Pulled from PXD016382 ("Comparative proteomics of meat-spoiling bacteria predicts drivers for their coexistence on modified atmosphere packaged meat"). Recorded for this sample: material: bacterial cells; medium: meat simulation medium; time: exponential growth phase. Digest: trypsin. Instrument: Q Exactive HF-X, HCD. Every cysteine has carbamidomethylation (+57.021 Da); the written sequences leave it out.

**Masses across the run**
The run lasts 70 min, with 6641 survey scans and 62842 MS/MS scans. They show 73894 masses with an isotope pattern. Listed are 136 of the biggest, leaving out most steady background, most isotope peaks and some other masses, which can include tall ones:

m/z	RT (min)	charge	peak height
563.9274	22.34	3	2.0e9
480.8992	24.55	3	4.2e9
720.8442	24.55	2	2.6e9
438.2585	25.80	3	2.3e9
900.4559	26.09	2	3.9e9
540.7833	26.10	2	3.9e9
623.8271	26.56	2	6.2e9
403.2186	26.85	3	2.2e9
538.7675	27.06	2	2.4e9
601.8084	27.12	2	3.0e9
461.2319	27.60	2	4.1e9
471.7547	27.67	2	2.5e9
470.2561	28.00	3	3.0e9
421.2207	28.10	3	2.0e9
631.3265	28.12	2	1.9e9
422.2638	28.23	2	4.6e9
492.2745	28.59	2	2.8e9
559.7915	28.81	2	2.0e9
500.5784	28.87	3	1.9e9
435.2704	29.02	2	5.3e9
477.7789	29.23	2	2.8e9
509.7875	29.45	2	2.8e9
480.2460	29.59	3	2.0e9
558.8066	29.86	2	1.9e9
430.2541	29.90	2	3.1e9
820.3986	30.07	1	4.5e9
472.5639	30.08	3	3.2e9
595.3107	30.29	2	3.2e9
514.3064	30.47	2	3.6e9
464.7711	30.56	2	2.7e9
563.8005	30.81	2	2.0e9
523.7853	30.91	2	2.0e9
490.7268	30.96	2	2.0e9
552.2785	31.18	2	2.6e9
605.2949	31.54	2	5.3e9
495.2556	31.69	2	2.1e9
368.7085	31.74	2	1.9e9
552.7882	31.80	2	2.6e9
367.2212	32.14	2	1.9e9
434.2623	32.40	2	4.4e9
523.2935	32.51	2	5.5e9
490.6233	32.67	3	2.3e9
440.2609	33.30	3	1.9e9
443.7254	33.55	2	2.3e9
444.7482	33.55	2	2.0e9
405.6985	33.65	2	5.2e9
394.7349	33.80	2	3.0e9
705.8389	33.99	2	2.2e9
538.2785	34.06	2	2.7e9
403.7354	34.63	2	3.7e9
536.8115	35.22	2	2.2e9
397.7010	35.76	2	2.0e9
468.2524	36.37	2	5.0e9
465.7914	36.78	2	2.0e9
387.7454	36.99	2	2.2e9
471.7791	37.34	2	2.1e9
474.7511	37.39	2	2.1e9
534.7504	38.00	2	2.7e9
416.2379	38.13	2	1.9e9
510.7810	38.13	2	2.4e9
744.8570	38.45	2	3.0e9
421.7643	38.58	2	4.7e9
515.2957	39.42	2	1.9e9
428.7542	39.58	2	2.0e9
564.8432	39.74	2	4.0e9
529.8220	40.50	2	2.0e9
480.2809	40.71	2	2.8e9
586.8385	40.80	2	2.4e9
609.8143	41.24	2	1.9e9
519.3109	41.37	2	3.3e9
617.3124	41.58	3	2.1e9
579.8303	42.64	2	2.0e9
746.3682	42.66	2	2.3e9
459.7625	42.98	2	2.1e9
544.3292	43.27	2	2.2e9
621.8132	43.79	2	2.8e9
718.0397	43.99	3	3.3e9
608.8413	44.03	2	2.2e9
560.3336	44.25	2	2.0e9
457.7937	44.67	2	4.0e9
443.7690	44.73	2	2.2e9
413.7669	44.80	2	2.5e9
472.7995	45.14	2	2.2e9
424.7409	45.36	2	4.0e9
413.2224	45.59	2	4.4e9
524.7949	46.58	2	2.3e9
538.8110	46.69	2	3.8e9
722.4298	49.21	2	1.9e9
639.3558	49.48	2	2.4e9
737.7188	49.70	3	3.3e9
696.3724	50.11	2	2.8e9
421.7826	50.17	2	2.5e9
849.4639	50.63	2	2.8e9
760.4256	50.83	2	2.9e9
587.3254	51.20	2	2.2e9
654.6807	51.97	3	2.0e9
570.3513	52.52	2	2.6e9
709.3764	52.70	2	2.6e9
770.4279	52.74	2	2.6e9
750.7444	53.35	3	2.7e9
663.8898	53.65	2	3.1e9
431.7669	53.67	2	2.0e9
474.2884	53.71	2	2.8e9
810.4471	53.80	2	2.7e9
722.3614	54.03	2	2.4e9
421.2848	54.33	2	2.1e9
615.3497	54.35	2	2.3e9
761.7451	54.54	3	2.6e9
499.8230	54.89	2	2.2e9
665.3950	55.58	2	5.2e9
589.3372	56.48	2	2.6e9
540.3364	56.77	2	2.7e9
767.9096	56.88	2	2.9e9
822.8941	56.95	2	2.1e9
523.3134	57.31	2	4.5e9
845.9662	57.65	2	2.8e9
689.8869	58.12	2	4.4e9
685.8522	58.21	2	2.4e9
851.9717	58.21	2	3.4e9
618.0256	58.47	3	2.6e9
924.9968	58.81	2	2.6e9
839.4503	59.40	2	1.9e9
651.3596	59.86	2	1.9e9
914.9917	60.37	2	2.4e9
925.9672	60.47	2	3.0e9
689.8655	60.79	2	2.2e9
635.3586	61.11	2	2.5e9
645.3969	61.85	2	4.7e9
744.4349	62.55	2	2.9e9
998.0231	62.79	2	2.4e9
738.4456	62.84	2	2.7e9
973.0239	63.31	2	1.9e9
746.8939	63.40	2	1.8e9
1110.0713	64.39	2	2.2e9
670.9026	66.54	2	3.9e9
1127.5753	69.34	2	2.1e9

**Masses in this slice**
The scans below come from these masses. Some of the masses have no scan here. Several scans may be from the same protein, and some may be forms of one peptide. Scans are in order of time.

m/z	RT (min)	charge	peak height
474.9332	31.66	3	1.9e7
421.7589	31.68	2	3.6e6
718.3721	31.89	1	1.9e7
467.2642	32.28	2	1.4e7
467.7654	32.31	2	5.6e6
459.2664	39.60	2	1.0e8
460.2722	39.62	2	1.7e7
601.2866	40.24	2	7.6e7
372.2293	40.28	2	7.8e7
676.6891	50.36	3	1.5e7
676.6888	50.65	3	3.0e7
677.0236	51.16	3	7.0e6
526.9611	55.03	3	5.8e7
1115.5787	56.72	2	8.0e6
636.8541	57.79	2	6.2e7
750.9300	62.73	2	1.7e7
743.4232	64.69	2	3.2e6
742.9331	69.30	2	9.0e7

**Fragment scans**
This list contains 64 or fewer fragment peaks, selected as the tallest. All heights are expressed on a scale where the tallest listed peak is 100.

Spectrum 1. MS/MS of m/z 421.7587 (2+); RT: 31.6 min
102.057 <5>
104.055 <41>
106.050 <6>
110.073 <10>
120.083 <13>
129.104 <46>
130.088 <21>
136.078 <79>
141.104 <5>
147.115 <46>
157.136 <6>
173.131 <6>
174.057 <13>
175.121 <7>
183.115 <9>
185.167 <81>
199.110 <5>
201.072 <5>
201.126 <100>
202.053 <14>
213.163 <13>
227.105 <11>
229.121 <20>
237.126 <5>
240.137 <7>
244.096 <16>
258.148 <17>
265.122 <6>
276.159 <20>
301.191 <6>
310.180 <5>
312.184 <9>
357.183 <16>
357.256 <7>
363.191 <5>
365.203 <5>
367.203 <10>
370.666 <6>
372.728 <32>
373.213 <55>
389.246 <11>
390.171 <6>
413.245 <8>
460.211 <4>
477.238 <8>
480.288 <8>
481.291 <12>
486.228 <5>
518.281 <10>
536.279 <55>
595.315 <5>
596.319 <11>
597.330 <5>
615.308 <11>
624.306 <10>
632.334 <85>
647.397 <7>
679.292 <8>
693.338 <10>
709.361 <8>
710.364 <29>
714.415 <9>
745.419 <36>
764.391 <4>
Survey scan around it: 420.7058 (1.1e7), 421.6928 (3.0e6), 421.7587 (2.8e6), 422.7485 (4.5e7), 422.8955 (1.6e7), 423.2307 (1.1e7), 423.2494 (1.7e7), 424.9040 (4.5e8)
Best candidate: KDELPIK (confidence 80%)
Marked peaks: 147.115 is y1 | 357.256 is y3 | 714.415 is y6 | 130.088 is y1-NH3 | 227.105 is b2-NH3 | 413.245 is precursor-NH3^2

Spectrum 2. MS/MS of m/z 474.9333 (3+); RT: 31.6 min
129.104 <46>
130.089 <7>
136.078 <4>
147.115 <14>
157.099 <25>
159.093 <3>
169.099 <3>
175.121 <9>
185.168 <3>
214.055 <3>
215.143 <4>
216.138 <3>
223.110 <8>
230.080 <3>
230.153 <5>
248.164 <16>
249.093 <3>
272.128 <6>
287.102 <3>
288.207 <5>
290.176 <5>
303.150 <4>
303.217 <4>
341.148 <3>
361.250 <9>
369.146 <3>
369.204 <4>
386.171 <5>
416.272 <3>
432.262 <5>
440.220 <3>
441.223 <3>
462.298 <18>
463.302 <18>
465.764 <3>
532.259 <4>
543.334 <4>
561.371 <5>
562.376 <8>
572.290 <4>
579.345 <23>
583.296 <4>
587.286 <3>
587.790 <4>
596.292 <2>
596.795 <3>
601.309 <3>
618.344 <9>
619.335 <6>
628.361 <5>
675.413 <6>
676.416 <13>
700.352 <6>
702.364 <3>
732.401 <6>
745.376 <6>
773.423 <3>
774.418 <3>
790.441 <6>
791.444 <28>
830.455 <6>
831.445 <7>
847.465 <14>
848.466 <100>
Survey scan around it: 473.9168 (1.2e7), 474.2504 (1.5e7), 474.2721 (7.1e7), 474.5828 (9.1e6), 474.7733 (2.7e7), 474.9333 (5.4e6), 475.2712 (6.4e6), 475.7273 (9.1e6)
Best candidate: KTAGLCNVPIGHR (confidence 90%)
Marked peaks: 175.121 is y1 | 369.204 is y3 | 579.345 is y5 | 290.176 is y5^2 | 230.153 is b2 | 745.376 is b7
Further peaks fit a co-eluting peptide: VGDNVTLTK, 2+, precursor 473.77. Ions: 147.115 is y1 | 157.099 is b2 | 248.164 is y2 | 272.128 is b3 | 361.250 is y3 | 386.171 is b4 | 462.298 is y4 | 561.371 is y5 | 675.413 is y6 | 790.441 is y7 | 847.465 is y8

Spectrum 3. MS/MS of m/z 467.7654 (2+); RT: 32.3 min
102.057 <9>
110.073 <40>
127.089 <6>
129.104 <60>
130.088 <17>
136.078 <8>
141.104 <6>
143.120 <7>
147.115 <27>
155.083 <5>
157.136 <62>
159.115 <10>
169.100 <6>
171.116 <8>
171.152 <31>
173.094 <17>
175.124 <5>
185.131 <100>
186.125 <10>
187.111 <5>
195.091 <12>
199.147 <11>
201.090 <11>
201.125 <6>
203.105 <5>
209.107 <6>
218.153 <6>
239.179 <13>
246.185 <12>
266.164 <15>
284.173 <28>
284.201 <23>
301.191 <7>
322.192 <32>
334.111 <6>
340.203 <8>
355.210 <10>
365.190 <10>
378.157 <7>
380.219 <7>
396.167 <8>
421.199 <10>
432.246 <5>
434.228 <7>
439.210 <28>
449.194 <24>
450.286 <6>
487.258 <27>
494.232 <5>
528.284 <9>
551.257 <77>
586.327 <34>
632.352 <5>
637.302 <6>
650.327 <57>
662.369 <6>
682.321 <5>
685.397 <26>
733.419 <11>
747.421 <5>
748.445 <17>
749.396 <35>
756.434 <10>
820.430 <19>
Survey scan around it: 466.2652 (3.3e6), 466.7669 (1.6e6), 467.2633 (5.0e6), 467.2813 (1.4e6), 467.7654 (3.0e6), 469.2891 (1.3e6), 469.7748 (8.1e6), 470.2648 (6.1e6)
Best candidate: LAVVGEM[Oxidation]AK at M+1 (confidence 99%)
Marked peaks: 147.115 is y1 | 218.153 is y2 | 365.190 is y3 | 494.232 is y4 | 551.257 is y5 | 650.327 is y6 | 749.396 is y7 | 820.430 is y8 | 185.131 is b2 | 284.201 is b3 | 129.104 is y1-H2O | 130.088 is y1-NH3 | 201.125 is y2-NH3 | 301.191 is y3-CH4SO | 487.258 is y5-CH4SO | 586.327 is y6-CH4SO | 685.397 is y7-CH4SO | 756.434 is y8-CH4SO | 157.136 is a2 | 334.111 is int(GEM[Oxidation]) | 102.057 is E immonium

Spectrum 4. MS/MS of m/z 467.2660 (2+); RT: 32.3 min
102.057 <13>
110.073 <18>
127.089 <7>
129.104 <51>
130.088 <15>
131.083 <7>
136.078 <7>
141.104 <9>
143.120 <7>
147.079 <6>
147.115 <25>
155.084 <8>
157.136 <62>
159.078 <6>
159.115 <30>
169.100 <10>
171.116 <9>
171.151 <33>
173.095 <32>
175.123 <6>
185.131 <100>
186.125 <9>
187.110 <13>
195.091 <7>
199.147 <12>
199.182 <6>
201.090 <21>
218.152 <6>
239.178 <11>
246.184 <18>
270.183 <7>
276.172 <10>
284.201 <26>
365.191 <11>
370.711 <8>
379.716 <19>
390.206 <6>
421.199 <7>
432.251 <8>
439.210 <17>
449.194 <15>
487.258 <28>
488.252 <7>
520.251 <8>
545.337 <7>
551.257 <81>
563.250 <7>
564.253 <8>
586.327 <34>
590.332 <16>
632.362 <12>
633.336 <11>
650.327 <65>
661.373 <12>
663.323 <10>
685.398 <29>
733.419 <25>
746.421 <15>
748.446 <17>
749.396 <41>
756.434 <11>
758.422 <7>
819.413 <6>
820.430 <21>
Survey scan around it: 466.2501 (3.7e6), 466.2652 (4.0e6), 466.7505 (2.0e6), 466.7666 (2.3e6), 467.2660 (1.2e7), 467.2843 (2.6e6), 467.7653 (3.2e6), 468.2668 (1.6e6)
Best candidate: LAVVGEM[Oxidation]AK (confidence 99%)
Marked peaks: 147.115 is y1 | 218.152 is y2 | 365.191 is y3 | 551.257 is y5 | 650.327 is y6 | 749.396 is y7 | 820.430 is y8 | 185.131 is b2 | 284.201 is b3 | 129.104 is y1-H2O | 130.088 is y1-NH3 | 487.258 is y5-CH4SO | 586.327 is y6-CH4SO | 685.398 is y7-CH4SO | 756.434 is y8-CH4SO | 157.136 is a2 | 270.183 is int(AVV) | 102.057 is E immonium

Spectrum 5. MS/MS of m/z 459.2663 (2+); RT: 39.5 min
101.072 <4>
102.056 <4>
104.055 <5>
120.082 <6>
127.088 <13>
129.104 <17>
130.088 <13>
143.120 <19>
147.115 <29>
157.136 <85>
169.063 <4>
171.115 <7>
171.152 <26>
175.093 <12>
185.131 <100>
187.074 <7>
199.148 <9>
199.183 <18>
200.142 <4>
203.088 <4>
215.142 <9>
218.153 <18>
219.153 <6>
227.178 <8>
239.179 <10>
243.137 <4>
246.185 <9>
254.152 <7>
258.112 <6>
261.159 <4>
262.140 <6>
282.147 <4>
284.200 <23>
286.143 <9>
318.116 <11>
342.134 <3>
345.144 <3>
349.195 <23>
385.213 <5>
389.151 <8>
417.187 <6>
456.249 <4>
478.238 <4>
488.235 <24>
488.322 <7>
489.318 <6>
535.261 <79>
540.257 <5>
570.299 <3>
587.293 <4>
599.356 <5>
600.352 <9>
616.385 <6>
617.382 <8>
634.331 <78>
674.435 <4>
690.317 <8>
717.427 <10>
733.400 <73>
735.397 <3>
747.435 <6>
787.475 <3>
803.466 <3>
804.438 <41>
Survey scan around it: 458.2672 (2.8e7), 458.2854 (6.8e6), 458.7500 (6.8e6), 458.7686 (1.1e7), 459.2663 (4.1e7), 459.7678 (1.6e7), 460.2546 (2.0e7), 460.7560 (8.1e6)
Compared with scan 4, this peptide measures about 16.00 Da lighter. Recurring here: that scan's b2, b3, y1 and y2. Moved by the same mass: that scan's y3 to 349.195, y5 to 535.261, y6 to 634.331, y7 to 733.400, y8 to 804.438.
Best candidate: LAVVGEMAK (confidence 99%)
Marked peaks: 147.115 is y1 | 218.153 is y2 | 349.195 is y3 | 478.238 is y4 | 535.261 is y5 | 634.331 is y6 | 733.400 is y7 | 804.438 is y8 | 185.131 is b2 | 284.200 is b3 | 129.104 is y1-H2O | 130.088 is y1-NH3 | 200.142 is y2-H2O | 157.136 is a2 | 143.120 is int(AV-CO) | 169.063 is int(GE-H2O) | 171.115 is int(AV) | 171.152 is int(VV-CO) | 175.093 is int(MA-CO) | 187.074 is int(GE) | 199.148 is int(VV) | 203.088 is int(MA) | 286.143 is int(VGE) | 318.116 is int(GEM) | 385.213 is int(VVGE) | 389.151 is int(GEMA) | 417.187 is int(VGEM) | 102.056 is E immonium | 104.055 is M immonium

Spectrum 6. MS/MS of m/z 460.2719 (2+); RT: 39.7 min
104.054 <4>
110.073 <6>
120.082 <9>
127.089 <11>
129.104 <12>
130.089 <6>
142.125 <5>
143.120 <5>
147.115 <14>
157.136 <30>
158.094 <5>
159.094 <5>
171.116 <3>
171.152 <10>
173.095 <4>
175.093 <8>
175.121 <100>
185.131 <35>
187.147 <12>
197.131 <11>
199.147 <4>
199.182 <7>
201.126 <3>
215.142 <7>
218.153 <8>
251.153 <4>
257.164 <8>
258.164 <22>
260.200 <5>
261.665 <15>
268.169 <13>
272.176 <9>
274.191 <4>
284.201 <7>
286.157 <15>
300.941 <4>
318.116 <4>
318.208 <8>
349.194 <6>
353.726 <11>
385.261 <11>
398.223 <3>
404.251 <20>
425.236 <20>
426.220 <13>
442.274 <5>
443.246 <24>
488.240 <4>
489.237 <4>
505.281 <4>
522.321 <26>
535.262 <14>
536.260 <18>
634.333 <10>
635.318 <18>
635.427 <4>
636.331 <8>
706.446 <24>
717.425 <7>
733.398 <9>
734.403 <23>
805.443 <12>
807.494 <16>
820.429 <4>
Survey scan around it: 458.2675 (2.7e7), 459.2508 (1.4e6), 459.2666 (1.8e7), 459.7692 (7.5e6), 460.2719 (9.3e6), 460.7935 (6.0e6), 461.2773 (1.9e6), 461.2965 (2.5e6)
Best candidate: LAVVGEMAK at M+2 (confidence 99%)
Marked peaks: 147.115 is y1 | 218.153 is y2 | 349.194 is y3 | 535.262 is y5 | 634.333 is y6 | 733.398 is y7 | 185.131 is b2 | 284.201 is b3 | 129.104 is y1-H2O | 130.089 is y1-NH3 | 201.126 is y2-NH3 | 157.136 is a2 | 104.054 is M immonium | 536.260 is y5+i | 734.403 is y7+i

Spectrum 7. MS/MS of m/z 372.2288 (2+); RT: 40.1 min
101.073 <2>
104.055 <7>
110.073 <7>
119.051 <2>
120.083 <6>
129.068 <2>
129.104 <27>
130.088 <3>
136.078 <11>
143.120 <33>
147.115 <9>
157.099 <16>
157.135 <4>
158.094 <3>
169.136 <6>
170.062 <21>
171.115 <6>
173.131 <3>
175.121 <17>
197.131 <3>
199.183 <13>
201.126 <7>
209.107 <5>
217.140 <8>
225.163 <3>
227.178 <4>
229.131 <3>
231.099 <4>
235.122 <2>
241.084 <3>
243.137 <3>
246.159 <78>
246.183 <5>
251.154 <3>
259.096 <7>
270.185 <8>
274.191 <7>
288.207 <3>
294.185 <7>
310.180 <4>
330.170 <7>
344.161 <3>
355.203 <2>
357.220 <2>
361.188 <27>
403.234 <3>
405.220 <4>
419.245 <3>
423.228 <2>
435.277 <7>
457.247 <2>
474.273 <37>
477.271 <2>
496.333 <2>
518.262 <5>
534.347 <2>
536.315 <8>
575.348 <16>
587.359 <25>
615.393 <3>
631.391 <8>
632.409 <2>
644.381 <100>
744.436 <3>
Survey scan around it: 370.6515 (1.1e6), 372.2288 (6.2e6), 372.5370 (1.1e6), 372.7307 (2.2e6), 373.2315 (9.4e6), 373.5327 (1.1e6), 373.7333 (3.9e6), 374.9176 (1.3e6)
Best candidate: VGLLDAR (confidence 99%)
Marked peaks: 175.121 is y1 | 246.159 is y2 | 361.188 is y3 | 474.273 is y4 | 587.359 is y5 | 294.185 is y5^2 | 644.381 is y6 | 157.099 is b2 | 270.185 is b3 | 158.094 is y1-NH3 | 229.131 is y2-NH3 | 344.161 is y3-NH3 | 457.247 is y4-NH3 | 129.104 is a2 | 143.120 is int(GL-CO) | 171.115 is int(GL) | 199.183 is int(LL-CO) | 227.178 is int(LL)

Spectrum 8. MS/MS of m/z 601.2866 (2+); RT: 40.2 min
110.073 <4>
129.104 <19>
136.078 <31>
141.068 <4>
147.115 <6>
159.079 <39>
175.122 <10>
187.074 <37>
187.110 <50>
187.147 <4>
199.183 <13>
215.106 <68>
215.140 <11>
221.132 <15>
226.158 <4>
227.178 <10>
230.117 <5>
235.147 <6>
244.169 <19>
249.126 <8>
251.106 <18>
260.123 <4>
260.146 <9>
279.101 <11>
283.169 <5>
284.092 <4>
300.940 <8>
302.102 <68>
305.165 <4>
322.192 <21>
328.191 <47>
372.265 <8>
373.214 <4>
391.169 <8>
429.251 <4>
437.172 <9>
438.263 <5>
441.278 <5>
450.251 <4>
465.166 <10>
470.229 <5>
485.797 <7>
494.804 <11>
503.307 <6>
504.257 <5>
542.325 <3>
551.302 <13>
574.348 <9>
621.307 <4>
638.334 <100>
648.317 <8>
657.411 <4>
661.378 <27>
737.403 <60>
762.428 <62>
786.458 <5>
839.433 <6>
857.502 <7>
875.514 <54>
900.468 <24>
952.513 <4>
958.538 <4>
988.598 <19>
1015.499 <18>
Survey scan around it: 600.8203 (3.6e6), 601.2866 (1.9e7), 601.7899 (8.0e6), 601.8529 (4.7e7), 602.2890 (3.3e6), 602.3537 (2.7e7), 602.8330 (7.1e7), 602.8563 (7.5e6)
Best candidate: DADYVSTQFR (confidence 99%)
Marked peaks: 175.122 is y1 | 322.192 is y2 | 450.251 is y3 | 551.302 is y4 | 638.334 is y5 | 737.403 is y6 | 900.468 is y7 | 1015.499 is y8 | 187.074 is b2 | 302.102 is b3 | 465.166 is b4 | 305.165 is y2-NH3 | 621.307 is y5-NH3 | 284.092 is b3-H2O | 159.079 is a2 | 437.172 is a4 | 187.110 is int(VS) | 230.117 is int(TQ) | 251.106 is int(DY-CO) | 279.101 is int(DY) | 136.078 is Y immonium
Further peaks fit a co-eluting peptide: DVILTSAMKPK, 2+, precursor 601.85. Ions: 147.115 is y1 | 215.106 is b2 | 244.169 is y2 | 328.191 is b3 | 372.265 is y3 | 441.278 is b4 | 503.307 is y4 | 542.325 is b5 | 574.348 is y5 | 661.378 is y6 | 762.428 is y7 | 875.514 is y8 | 988.598 is y9

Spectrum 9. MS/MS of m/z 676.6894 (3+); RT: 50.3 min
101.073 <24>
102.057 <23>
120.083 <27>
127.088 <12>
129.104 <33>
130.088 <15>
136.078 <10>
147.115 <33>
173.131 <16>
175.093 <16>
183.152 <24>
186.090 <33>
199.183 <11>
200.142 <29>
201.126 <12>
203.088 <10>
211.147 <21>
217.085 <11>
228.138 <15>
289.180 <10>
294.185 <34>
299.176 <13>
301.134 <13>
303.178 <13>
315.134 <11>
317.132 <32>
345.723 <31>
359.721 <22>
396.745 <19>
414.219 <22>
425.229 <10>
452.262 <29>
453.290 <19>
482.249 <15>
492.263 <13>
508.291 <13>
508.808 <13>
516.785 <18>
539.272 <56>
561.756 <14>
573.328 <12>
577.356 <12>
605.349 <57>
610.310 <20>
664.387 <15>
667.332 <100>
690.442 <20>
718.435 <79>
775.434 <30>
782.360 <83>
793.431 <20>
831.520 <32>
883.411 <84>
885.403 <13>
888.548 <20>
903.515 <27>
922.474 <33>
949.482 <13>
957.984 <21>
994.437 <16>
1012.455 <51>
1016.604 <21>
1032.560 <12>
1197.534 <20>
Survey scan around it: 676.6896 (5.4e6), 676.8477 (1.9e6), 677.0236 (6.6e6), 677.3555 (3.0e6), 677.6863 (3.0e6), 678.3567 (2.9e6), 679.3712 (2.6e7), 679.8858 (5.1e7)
Best candidate: IPLSHGILGQETN[Deamidated]GAGGMFK (confidence 99%)
Marked peaks: 147.115 is y1 | 294.185 is y2 | 425.229 is y3 | 482.249 is y4 | 539.272 is y5 | 610.310 is y6 | 667.332 is y7 | 782.360 is y8 | 883.411 is y9 | 1012.455 is y10 | 1197.534 is y12 | 957.984 is y19^2 | 211.147 is b2 | 605.349 is b6 | 303.178 is b6^2 | 718.435 is b7 | 359.721 is b7^2 | 831.520 is b8 | 888.548 is b9 | 1016.604 is b10 | 508.808 is b10^2 | 573.328 is b11^2 | 129.104 is y1-H2O | 130.088 is y1-NH3 | 994.437 is y10-H2O | 561.756 is y11-H2O^2 | 183.152 is a2 | 577.356 is a6 | 690.442 is a7 | 173.131 is int(LS-CO) | 186.090 is int(GQ) | 201.126 is int(LS) | 217.085 is int(TN[Deamidated]) | 299.176 is int(LGQ) | 315.134 is int(GQE) | 317.132 is int(AGGM) | 492.263 is int(PLSHG) | 101.073 is Q immonium | 102.057 is E immonium | 120.083 is F immonium

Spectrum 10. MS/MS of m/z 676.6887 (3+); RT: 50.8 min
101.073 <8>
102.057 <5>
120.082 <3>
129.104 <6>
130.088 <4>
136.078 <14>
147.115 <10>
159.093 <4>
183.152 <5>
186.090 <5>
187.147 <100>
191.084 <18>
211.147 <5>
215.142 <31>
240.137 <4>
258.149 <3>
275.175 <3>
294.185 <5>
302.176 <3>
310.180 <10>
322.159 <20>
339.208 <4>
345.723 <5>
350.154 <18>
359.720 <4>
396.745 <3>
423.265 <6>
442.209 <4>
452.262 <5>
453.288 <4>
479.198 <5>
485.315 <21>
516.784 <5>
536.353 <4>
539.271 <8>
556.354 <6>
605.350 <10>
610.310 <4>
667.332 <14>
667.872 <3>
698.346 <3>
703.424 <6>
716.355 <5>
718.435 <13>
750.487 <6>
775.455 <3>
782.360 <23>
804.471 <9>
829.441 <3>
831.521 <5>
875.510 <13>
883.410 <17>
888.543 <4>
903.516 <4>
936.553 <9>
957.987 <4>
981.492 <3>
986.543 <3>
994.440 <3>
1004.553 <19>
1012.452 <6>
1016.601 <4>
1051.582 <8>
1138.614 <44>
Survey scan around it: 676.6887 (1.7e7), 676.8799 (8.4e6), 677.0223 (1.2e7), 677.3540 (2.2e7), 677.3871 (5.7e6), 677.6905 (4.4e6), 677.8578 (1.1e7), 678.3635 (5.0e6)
The same precursor as scan 9 and at about the same time. The peaks in common include that scan's y2, y5, y6, y7, y8, y9, y10 and y19^2.
Best candidate: IPLSHGILGQETN[Deamidated]GAGGMFK (confidence 99%)
Marked peaks: 147.115 is y1 | 294.185 is y2 | 539.271 is y5 | 610.310 is y6 | 667.332 is y7 | 782.360 is y8 | 883.410 is y9 | 442.209 is y9^2 | 1012.452 is y10 | 957.987 is y19^2 | 211.147 is b2 | 605.350 is b6 | 718.435 is b7 | 359.720 is b7^2 | 831.521 is b8 | 888.543 is b9 | 1016.601 is b10 | 129.104 is y1-H2O | 130.088 is y1-NH3 | 994.440 is y10-H2O | 183.152 is a2 | 186.090 is int(GAG) | 101.073 is Q immonium | 102.057 is E immonium | 120.082 is F immonium

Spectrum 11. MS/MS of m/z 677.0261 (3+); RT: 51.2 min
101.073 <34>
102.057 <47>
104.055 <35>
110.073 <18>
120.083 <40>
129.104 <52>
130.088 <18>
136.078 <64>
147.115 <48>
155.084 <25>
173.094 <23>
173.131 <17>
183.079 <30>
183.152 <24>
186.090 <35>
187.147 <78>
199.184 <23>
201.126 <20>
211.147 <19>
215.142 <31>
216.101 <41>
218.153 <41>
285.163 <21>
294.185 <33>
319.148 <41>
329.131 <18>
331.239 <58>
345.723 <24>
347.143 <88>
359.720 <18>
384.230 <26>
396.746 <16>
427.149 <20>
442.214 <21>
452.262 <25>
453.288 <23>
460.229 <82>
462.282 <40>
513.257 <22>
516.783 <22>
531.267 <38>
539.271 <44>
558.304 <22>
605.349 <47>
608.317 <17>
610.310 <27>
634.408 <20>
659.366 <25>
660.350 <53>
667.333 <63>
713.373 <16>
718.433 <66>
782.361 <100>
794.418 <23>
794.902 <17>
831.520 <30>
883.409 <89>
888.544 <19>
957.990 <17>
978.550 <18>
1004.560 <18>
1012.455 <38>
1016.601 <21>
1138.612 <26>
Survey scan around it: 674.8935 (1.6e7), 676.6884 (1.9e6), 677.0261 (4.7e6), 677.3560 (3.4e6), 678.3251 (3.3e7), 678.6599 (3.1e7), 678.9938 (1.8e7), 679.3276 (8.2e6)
Best candidate: IPLSHGILGQETN[Deamidated]GAGGMFK at M+1 (confidence 90%)
Marked peaks: 147.115 is y1 | 294.185 is y2 | 539.271 is y5 | 610.310 is y6 | 667.333 is y7 | 782.361 is y8 | 883.409 is y9 | 1012.455 is y10 | 957.990 is y19^2 | 211.147 is b2 | 605.349 is b6 | 718.433 is b7 | 359.720 is b7^2 | 831.520 is b8 | 888.544 is b9 | 1016.601 is b10 | 129.104 is y1-H2O | 130.088 is y1-NH3 | 183.152 is a2 | 186.090 is int(GAG) | 101.073 is Q immonium | 102.057 is E immonium | 104.055 is M immonium | 110.073 is H immonium | 120.083 is F immonium

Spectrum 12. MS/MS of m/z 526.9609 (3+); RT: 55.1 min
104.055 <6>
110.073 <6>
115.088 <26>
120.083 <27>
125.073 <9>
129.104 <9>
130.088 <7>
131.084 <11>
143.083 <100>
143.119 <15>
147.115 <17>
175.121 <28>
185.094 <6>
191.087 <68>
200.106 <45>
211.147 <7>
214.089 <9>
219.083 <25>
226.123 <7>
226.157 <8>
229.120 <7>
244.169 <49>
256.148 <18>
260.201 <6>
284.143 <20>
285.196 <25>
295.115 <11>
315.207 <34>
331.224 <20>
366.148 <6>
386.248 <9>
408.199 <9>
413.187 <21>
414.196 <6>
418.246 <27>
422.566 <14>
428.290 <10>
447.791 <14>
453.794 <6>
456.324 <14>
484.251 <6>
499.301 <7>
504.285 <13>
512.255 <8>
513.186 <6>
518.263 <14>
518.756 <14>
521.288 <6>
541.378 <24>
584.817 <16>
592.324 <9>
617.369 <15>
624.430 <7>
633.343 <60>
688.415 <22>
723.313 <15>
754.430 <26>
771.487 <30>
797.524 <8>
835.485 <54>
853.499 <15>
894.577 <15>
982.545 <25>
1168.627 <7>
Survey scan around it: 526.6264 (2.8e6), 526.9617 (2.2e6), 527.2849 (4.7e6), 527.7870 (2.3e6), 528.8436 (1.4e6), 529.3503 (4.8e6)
Best candidate: AAGLPWEVHLTLDR at M+1 (confidence 99%)
Marked peaks: 175.121 is y1 | 504.285 is y4 | 617.369 is y5 | 754.430 is y6 | 853.499 is y7 | 982.545 is y8 | 1168.627 is y9 | 584.817 is y9^2 | 633.343 is y10^2 | 143.083 is b2 | 200.106 is b3 | 835.485 is y7-H2O | 418.246 is y7-H2O^2 | 125.073 is b2-H2O | 115.088 is a2 | 413.187 is int(PWE) | 512.255 is int(PWEV) | 110.073 is H immonium

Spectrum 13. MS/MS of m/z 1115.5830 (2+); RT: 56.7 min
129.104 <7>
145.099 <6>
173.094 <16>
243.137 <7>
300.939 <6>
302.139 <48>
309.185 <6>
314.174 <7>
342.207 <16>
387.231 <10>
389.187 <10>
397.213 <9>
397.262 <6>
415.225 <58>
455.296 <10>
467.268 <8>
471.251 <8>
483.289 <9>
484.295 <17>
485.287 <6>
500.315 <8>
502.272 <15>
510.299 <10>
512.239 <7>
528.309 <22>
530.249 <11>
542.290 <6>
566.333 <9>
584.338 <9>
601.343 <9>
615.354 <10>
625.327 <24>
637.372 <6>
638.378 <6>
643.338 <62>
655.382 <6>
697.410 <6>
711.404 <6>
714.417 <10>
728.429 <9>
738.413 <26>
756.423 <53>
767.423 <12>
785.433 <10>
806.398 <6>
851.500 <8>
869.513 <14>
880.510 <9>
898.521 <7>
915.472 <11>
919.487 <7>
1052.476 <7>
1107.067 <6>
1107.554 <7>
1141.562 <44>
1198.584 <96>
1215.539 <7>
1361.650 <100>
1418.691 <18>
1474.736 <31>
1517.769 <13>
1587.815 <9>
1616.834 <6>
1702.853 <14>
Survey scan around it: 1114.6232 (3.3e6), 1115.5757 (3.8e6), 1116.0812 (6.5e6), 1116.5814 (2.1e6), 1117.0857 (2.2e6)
Best candidate: TAELIDLIYGPESNTESHLK (confidence 99%)
Marked peaks: 397.262 is y3 | 484.295 is y4 | 915.472 is y8 | 1141.562 is y10 | 1198.584 is y11 | 1361.650 is y12 | 1474.736 is y13 | 1587.815 is y14 | 1702.853 is y15 | 173.094 is b2 | 302.139 is b3 | 415.225 is b4 | 528.309 is b5 | 643.338 is b6 | 756.423 is b7 | 869.513 is b8 | 129.104 is y1-H2O | 467.268 is y4-NH3 | 397.213 is b4-H2O | 510.299 is b5-H2O | 625.327 is b6-H2O | 738.413 is b7-H2O | 851.500 is b8-H2O | 145.099 is a2 | 387.231 is a4 | 500.315 is a5 | 728.429 is a7 | 1107.067 is precursor-NH3^2 | 243.137 is int(EL) | 314.174 is int(AEL) | 342.207 is int(LID) | 455.296 is int(LIDL) | 471.251 is int(ELID)
Further peaks fit a co-eluting peptide: IPYQLVVGDNEVEEASVTIR, 2+, precursor 1116.10. Ions: 502.272 is b4 | 615.354 is b5 | 1418.691 is y13 | 1517.769 is y14 | 1616.834 is y15

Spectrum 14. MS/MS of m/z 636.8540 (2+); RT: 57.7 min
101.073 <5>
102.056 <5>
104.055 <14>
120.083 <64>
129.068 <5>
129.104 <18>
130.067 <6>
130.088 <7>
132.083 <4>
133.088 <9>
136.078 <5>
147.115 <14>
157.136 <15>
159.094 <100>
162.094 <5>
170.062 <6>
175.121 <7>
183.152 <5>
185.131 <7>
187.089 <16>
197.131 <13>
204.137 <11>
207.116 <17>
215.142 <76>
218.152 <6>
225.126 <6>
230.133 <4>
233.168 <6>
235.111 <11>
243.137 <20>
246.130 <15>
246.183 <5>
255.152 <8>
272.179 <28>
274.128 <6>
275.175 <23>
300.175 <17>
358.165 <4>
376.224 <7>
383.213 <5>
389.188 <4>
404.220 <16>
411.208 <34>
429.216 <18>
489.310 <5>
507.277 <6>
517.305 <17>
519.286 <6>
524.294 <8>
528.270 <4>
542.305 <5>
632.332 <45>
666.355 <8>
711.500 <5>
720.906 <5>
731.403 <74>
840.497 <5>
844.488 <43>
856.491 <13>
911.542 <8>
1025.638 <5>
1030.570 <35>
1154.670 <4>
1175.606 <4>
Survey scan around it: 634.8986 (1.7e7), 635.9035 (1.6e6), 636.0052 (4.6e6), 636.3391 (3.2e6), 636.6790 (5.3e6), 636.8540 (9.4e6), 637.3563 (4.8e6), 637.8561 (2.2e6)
Best candidate: EIWLVDIEAGK (confidence 99%)
Marked peaks: 147.115 is y1 | 204.137 is y2 | 275.175 is y3 | 404.220 is y4 | 517.305 is y5 | 632.332 is y6 | 731.403 is y7 | 844.488 is y8 | 1030.570 is y9 | 243.137 is b2 | 429.216 is b3 | 542.305 is b4 | 129.104 is y1-H2O | 130.088 is y1-NH3 | 507.277 is y9-NH3^2 | 225.126 is b2-H2O | 411.208 is b3-H2O | 524.294 is b4-H2O | 102.056 is a1 | 215.142 is a2 | 101.073 is int(AG-CO) | 129.068 is int(AG) | 272.179 is int(IW-CO) | 300.175 is int(IW) | 358.165 is int(DIE) | 159.094 is W immonium

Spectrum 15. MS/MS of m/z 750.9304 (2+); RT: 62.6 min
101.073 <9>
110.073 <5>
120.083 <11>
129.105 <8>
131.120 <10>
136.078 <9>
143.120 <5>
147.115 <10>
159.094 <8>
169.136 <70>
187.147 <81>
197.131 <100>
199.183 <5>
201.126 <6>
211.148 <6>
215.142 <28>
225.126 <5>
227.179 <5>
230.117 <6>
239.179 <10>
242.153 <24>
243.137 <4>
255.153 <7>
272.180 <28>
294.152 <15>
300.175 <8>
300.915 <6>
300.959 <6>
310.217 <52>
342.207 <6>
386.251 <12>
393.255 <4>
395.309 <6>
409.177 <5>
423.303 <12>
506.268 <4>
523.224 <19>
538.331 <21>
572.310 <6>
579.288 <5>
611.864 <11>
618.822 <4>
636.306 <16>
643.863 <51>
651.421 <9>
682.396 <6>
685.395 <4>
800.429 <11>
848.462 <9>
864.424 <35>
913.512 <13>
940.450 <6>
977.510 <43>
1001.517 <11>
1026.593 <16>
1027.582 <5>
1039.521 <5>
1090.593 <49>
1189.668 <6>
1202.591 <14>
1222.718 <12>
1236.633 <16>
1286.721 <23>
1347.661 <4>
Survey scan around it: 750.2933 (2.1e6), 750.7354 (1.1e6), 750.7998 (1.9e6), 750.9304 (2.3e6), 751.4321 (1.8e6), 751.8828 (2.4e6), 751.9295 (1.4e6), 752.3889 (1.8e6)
Best candidate: TIPVILDIINDM[Oxidation]K (confidence 99%)
Marked peaks: 147.115 is y1 | 294.152 is y2 | 409.177 is y3 | 523.224 is y4 | 636.306 is y5 | 864.424 is y7 | 977.510 is y8 | 1090.593 is y9 | 1189.668 is y10 | 1286.721 is y11 | 643.863 is y11^2 | 215.142 is b2 | 129.105 is y1-H2O | 572.310 is y5-CH4SO | 685.395 is y6-CH4SO | 800.429 is y7-CH4SO | 913.512 is y8-CH4SO | 1026.593 is y9-CH4SO | 1222.718 is y11-CH4SO | 611.864 is y11-CH4SO^2 | 197.131 is b2-H2O | 393.255 is b4-H2O | 187.147 is a2 | 199.183 is int(IL-CO) | 211.148 is int(IP) | 227.179 is int(IL) | 310.217 is int(IPV) | 342.207 is int(ILD) | 423.303 is int(IPVI) | 538.331 is int(PVILD)

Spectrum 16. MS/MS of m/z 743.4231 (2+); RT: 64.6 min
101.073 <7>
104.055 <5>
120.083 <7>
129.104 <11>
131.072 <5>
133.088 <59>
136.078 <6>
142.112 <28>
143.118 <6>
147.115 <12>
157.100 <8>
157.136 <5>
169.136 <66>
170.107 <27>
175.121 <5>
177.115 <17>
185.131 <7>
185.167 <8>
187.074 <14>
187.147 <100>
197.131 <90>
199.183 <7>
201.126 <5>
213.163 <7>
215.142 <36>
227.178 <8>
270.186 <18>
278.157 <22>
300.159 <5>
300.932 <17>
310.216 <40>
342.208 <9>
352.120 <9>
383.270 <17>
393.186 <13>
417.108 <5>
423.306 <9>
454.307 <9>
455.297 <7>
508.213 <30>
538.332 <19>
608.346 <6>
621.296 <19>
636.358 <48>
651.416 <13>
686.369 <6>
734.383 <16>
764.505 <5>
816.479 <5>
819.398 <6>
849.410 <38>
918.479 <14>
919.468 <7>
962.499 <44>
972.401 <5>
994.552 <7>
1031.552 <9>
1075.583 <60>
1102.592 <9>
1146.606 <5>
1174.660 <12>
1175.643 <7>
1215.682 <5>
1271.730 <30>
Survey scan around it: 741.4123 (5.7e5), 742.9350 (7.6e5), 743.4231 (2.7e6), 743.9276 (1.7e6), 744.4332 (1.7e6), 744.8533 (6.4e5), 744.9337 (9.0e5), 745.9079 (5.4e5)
Relative to scan 15, this peptide measures about 15.01 Da lighter. Recurring here: scan 15's b2 and y1. Moved by the same mass: scan 15's y4 to 508.213, y5 to 621.296, y7 to 849.410, y8 to 962.499, y9 to 1075.583.
Best candidate: TIPVILDIIN[Deamidated]DMK (confidence 99%)
Marked peaks: 147.115 is y1 | 278.157 is y2 | 393.186 is y3 | 508.213 is y4 | 621.296 is y5 | 734.383 is y6 | 849.410 is y7 | 962.499 is y8 | 1075.583 is y9 | 1174.660 is y10 | 636.358 is y11^2 | 215.142 is b2 | 129.104 is y1-H2O | 197.131 is b2-H2O | 187.147 is a2 | 185.167 is int(VI-CO) | 199.183 is int(IL-CO) | 213.163 is int(VI) | 227.178 is int(IL) | 310.216 is int(IPV) | 342.208 is int(ILD) | 538.332 is int(PVILD) | 651.416 is int(PVILDI) | 104.055 is M immonium

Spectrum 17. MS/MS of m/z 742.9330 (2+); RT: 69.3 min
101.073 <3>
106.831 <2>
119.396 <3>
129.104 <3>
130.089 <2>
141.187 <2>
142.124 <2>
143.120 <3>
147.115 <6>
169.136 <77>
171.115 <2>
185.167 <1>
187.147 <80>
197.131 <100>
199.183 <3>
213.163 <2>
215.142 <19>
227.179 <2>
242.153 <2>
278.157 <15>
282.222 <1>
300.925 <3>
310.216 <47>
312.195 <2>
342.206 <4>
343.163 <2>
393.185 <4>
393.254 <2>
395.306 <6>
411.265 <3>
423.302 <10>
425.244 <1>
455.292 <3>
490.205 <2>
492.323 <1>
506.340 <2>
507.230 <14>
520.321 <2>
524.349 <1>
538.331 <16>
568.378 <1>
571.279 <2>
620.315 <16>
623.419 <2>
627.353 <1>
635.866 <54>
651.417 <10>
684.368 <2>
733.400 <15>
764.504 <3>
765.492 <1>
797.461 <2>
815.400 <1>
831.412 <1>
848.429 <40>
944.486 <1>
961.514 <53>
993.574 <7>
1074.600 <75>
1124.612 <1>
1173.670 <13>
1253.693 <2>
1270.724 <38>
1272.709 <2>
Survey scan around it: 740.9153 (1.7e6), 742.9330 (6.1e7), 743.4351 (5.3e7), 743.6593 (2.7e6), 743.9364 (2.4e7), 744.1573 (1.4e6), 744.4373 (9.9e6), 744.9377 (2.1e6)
Compared with scan 16, this peptide measures about 0.98 Da lighter. Recurring here: that scan's b2, y1, y2 and y3. Moved by the same mass: that scan's y4 to 507.230, y5 to 620.315, y6 to 733.400, y7 to 848.429, y8 to 961.514.
Best candidate: TIPVILDIINDMK (confidence 99%)
Marked peaks: 147.115 is y1 | 278.157 is y2 | 393.185 is y3 | 507.230 is y4 | 620.315 is y5 | 733.400 is y6 | 848.429 is y7 | 961.514 is y8 | 1074.600 is y9 | 1173.670 is y10 | 1270.724 is y11 | 635.866 is y11^2 | 215.142 is b2 | 312.195 is b3 | 411.265 is b4 | 524.349 is b5 | 129.104 is y1-H2O | 130.089 is y1-NH3 | 490.205 is y4-NH3 | 944.486 is y8-NH3 | 1253.693 is y11-NH3 | 627.353 is y11-NH3^2 | 197.131 is b2-H2O | 393.254 is b4-H2O | 506.340 is b5-H2O | 187.147 is a2 | 185.167 is int(VI-CO) | 199.183 is int(IL-CO) | 213.163 is int(VI) | 227.179 is int(IL) | 310.216 is int(IPV) | 342.206 is int(ILD) | 343.163 is int(IND) | 423.302 is int(IPVI) | 455.292 is int(ILDI) | 538.331 is int(PVILD) | 651.417 is int(PVILDI)

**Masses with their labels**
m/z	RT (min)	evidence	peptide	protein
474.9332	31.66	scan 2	KTAGLCNVPIGHR	6-phospho-beta-glucosidase (A0AAW9JV47)
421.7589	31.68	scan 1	KDELPIK (uncertain)	6-phospho-beta-glucosidase (A0AAW9JV47), if the peptide is right
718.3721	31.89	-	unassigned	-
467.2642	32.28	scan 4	LAVVGEM[Oxidation]AK	6-phospho-beta-glucosidase (A0AAW9JV47)
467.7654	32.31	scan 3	LAVVGEM[Oxidation]AK at M+1	6-phospho-beta-glucosidase (A0AAW9JV47)
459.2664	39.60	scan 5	LAVVGEMAK	6-phospho-beta-glucosidase (A0AAW9JV47)
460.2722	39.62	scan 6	LAVVGEMAK at M+2	6-phospho-beta-glucosidase (A0AAW9JV47)
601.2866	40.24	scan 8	DADYVSTQFR	6-phospho-beta-glucosidase (A0AAW9JV47)
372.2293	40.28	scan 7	VGLLDAR	6-phospho-beta-glucosidase (A0AAW9JV47)
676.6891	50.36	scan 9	IPLSHGILGQETN[Deamidated]GAGGMFK	6-phospho-beta-glucosidase (A0AAW9JV47)
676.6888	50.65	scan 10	IPLSHGILGQETN[Deamidated]GAGGMFK	6-phospho-beta-glucosidase (A0AAW9JV47)
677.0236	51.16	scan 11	IPLSHGILGQETN[Deamidated]GAGGMFK at M+1	6-phospho-beta-glucosidase (A0AAW9JV47)
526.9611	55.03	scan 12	AAGLPWEVHLTLDR at M+1	6-phospho-beta-glucosidase (A0AAW9JV47)
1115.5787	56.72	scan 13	TAELIDLIYGPESNTESHLK	6-phospho-beta-glucosidase (A0AAW9JV47)
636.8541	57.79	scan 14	EIWLVDIEAGK	6-phospho-beta-glucosidase (A0AAW9JV47)
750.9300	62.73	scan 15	TIPVILDIINDM[Oxidation]K	6-phospho-beta-glucosidase (A0AAW9JV47)
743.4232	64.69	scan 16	TIPVILDIIN[Deamidated]DMK	6-phospho-beta-glucosidase (A0AAW9JV47)
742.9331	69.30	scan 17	TIPVILDIINDMK	6-phospho-beta-glucosidase (A0AAW9JV47)

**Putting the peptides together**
- Scans 2, 3, 4, 5, 6, 7, 8, 9, 10, 11, 12, 13, 14, 15, 16 and 17: 9 peptides of 6-phospho-beta-glucosidase (RAK27_10785, A0AAW9JV47). These scans cover residues 36-46, 49-57, 62-75, 81-97, 103-122, 126-138, 168-180 and 218-237 of its 464 residues. Scan 1 may belong here too.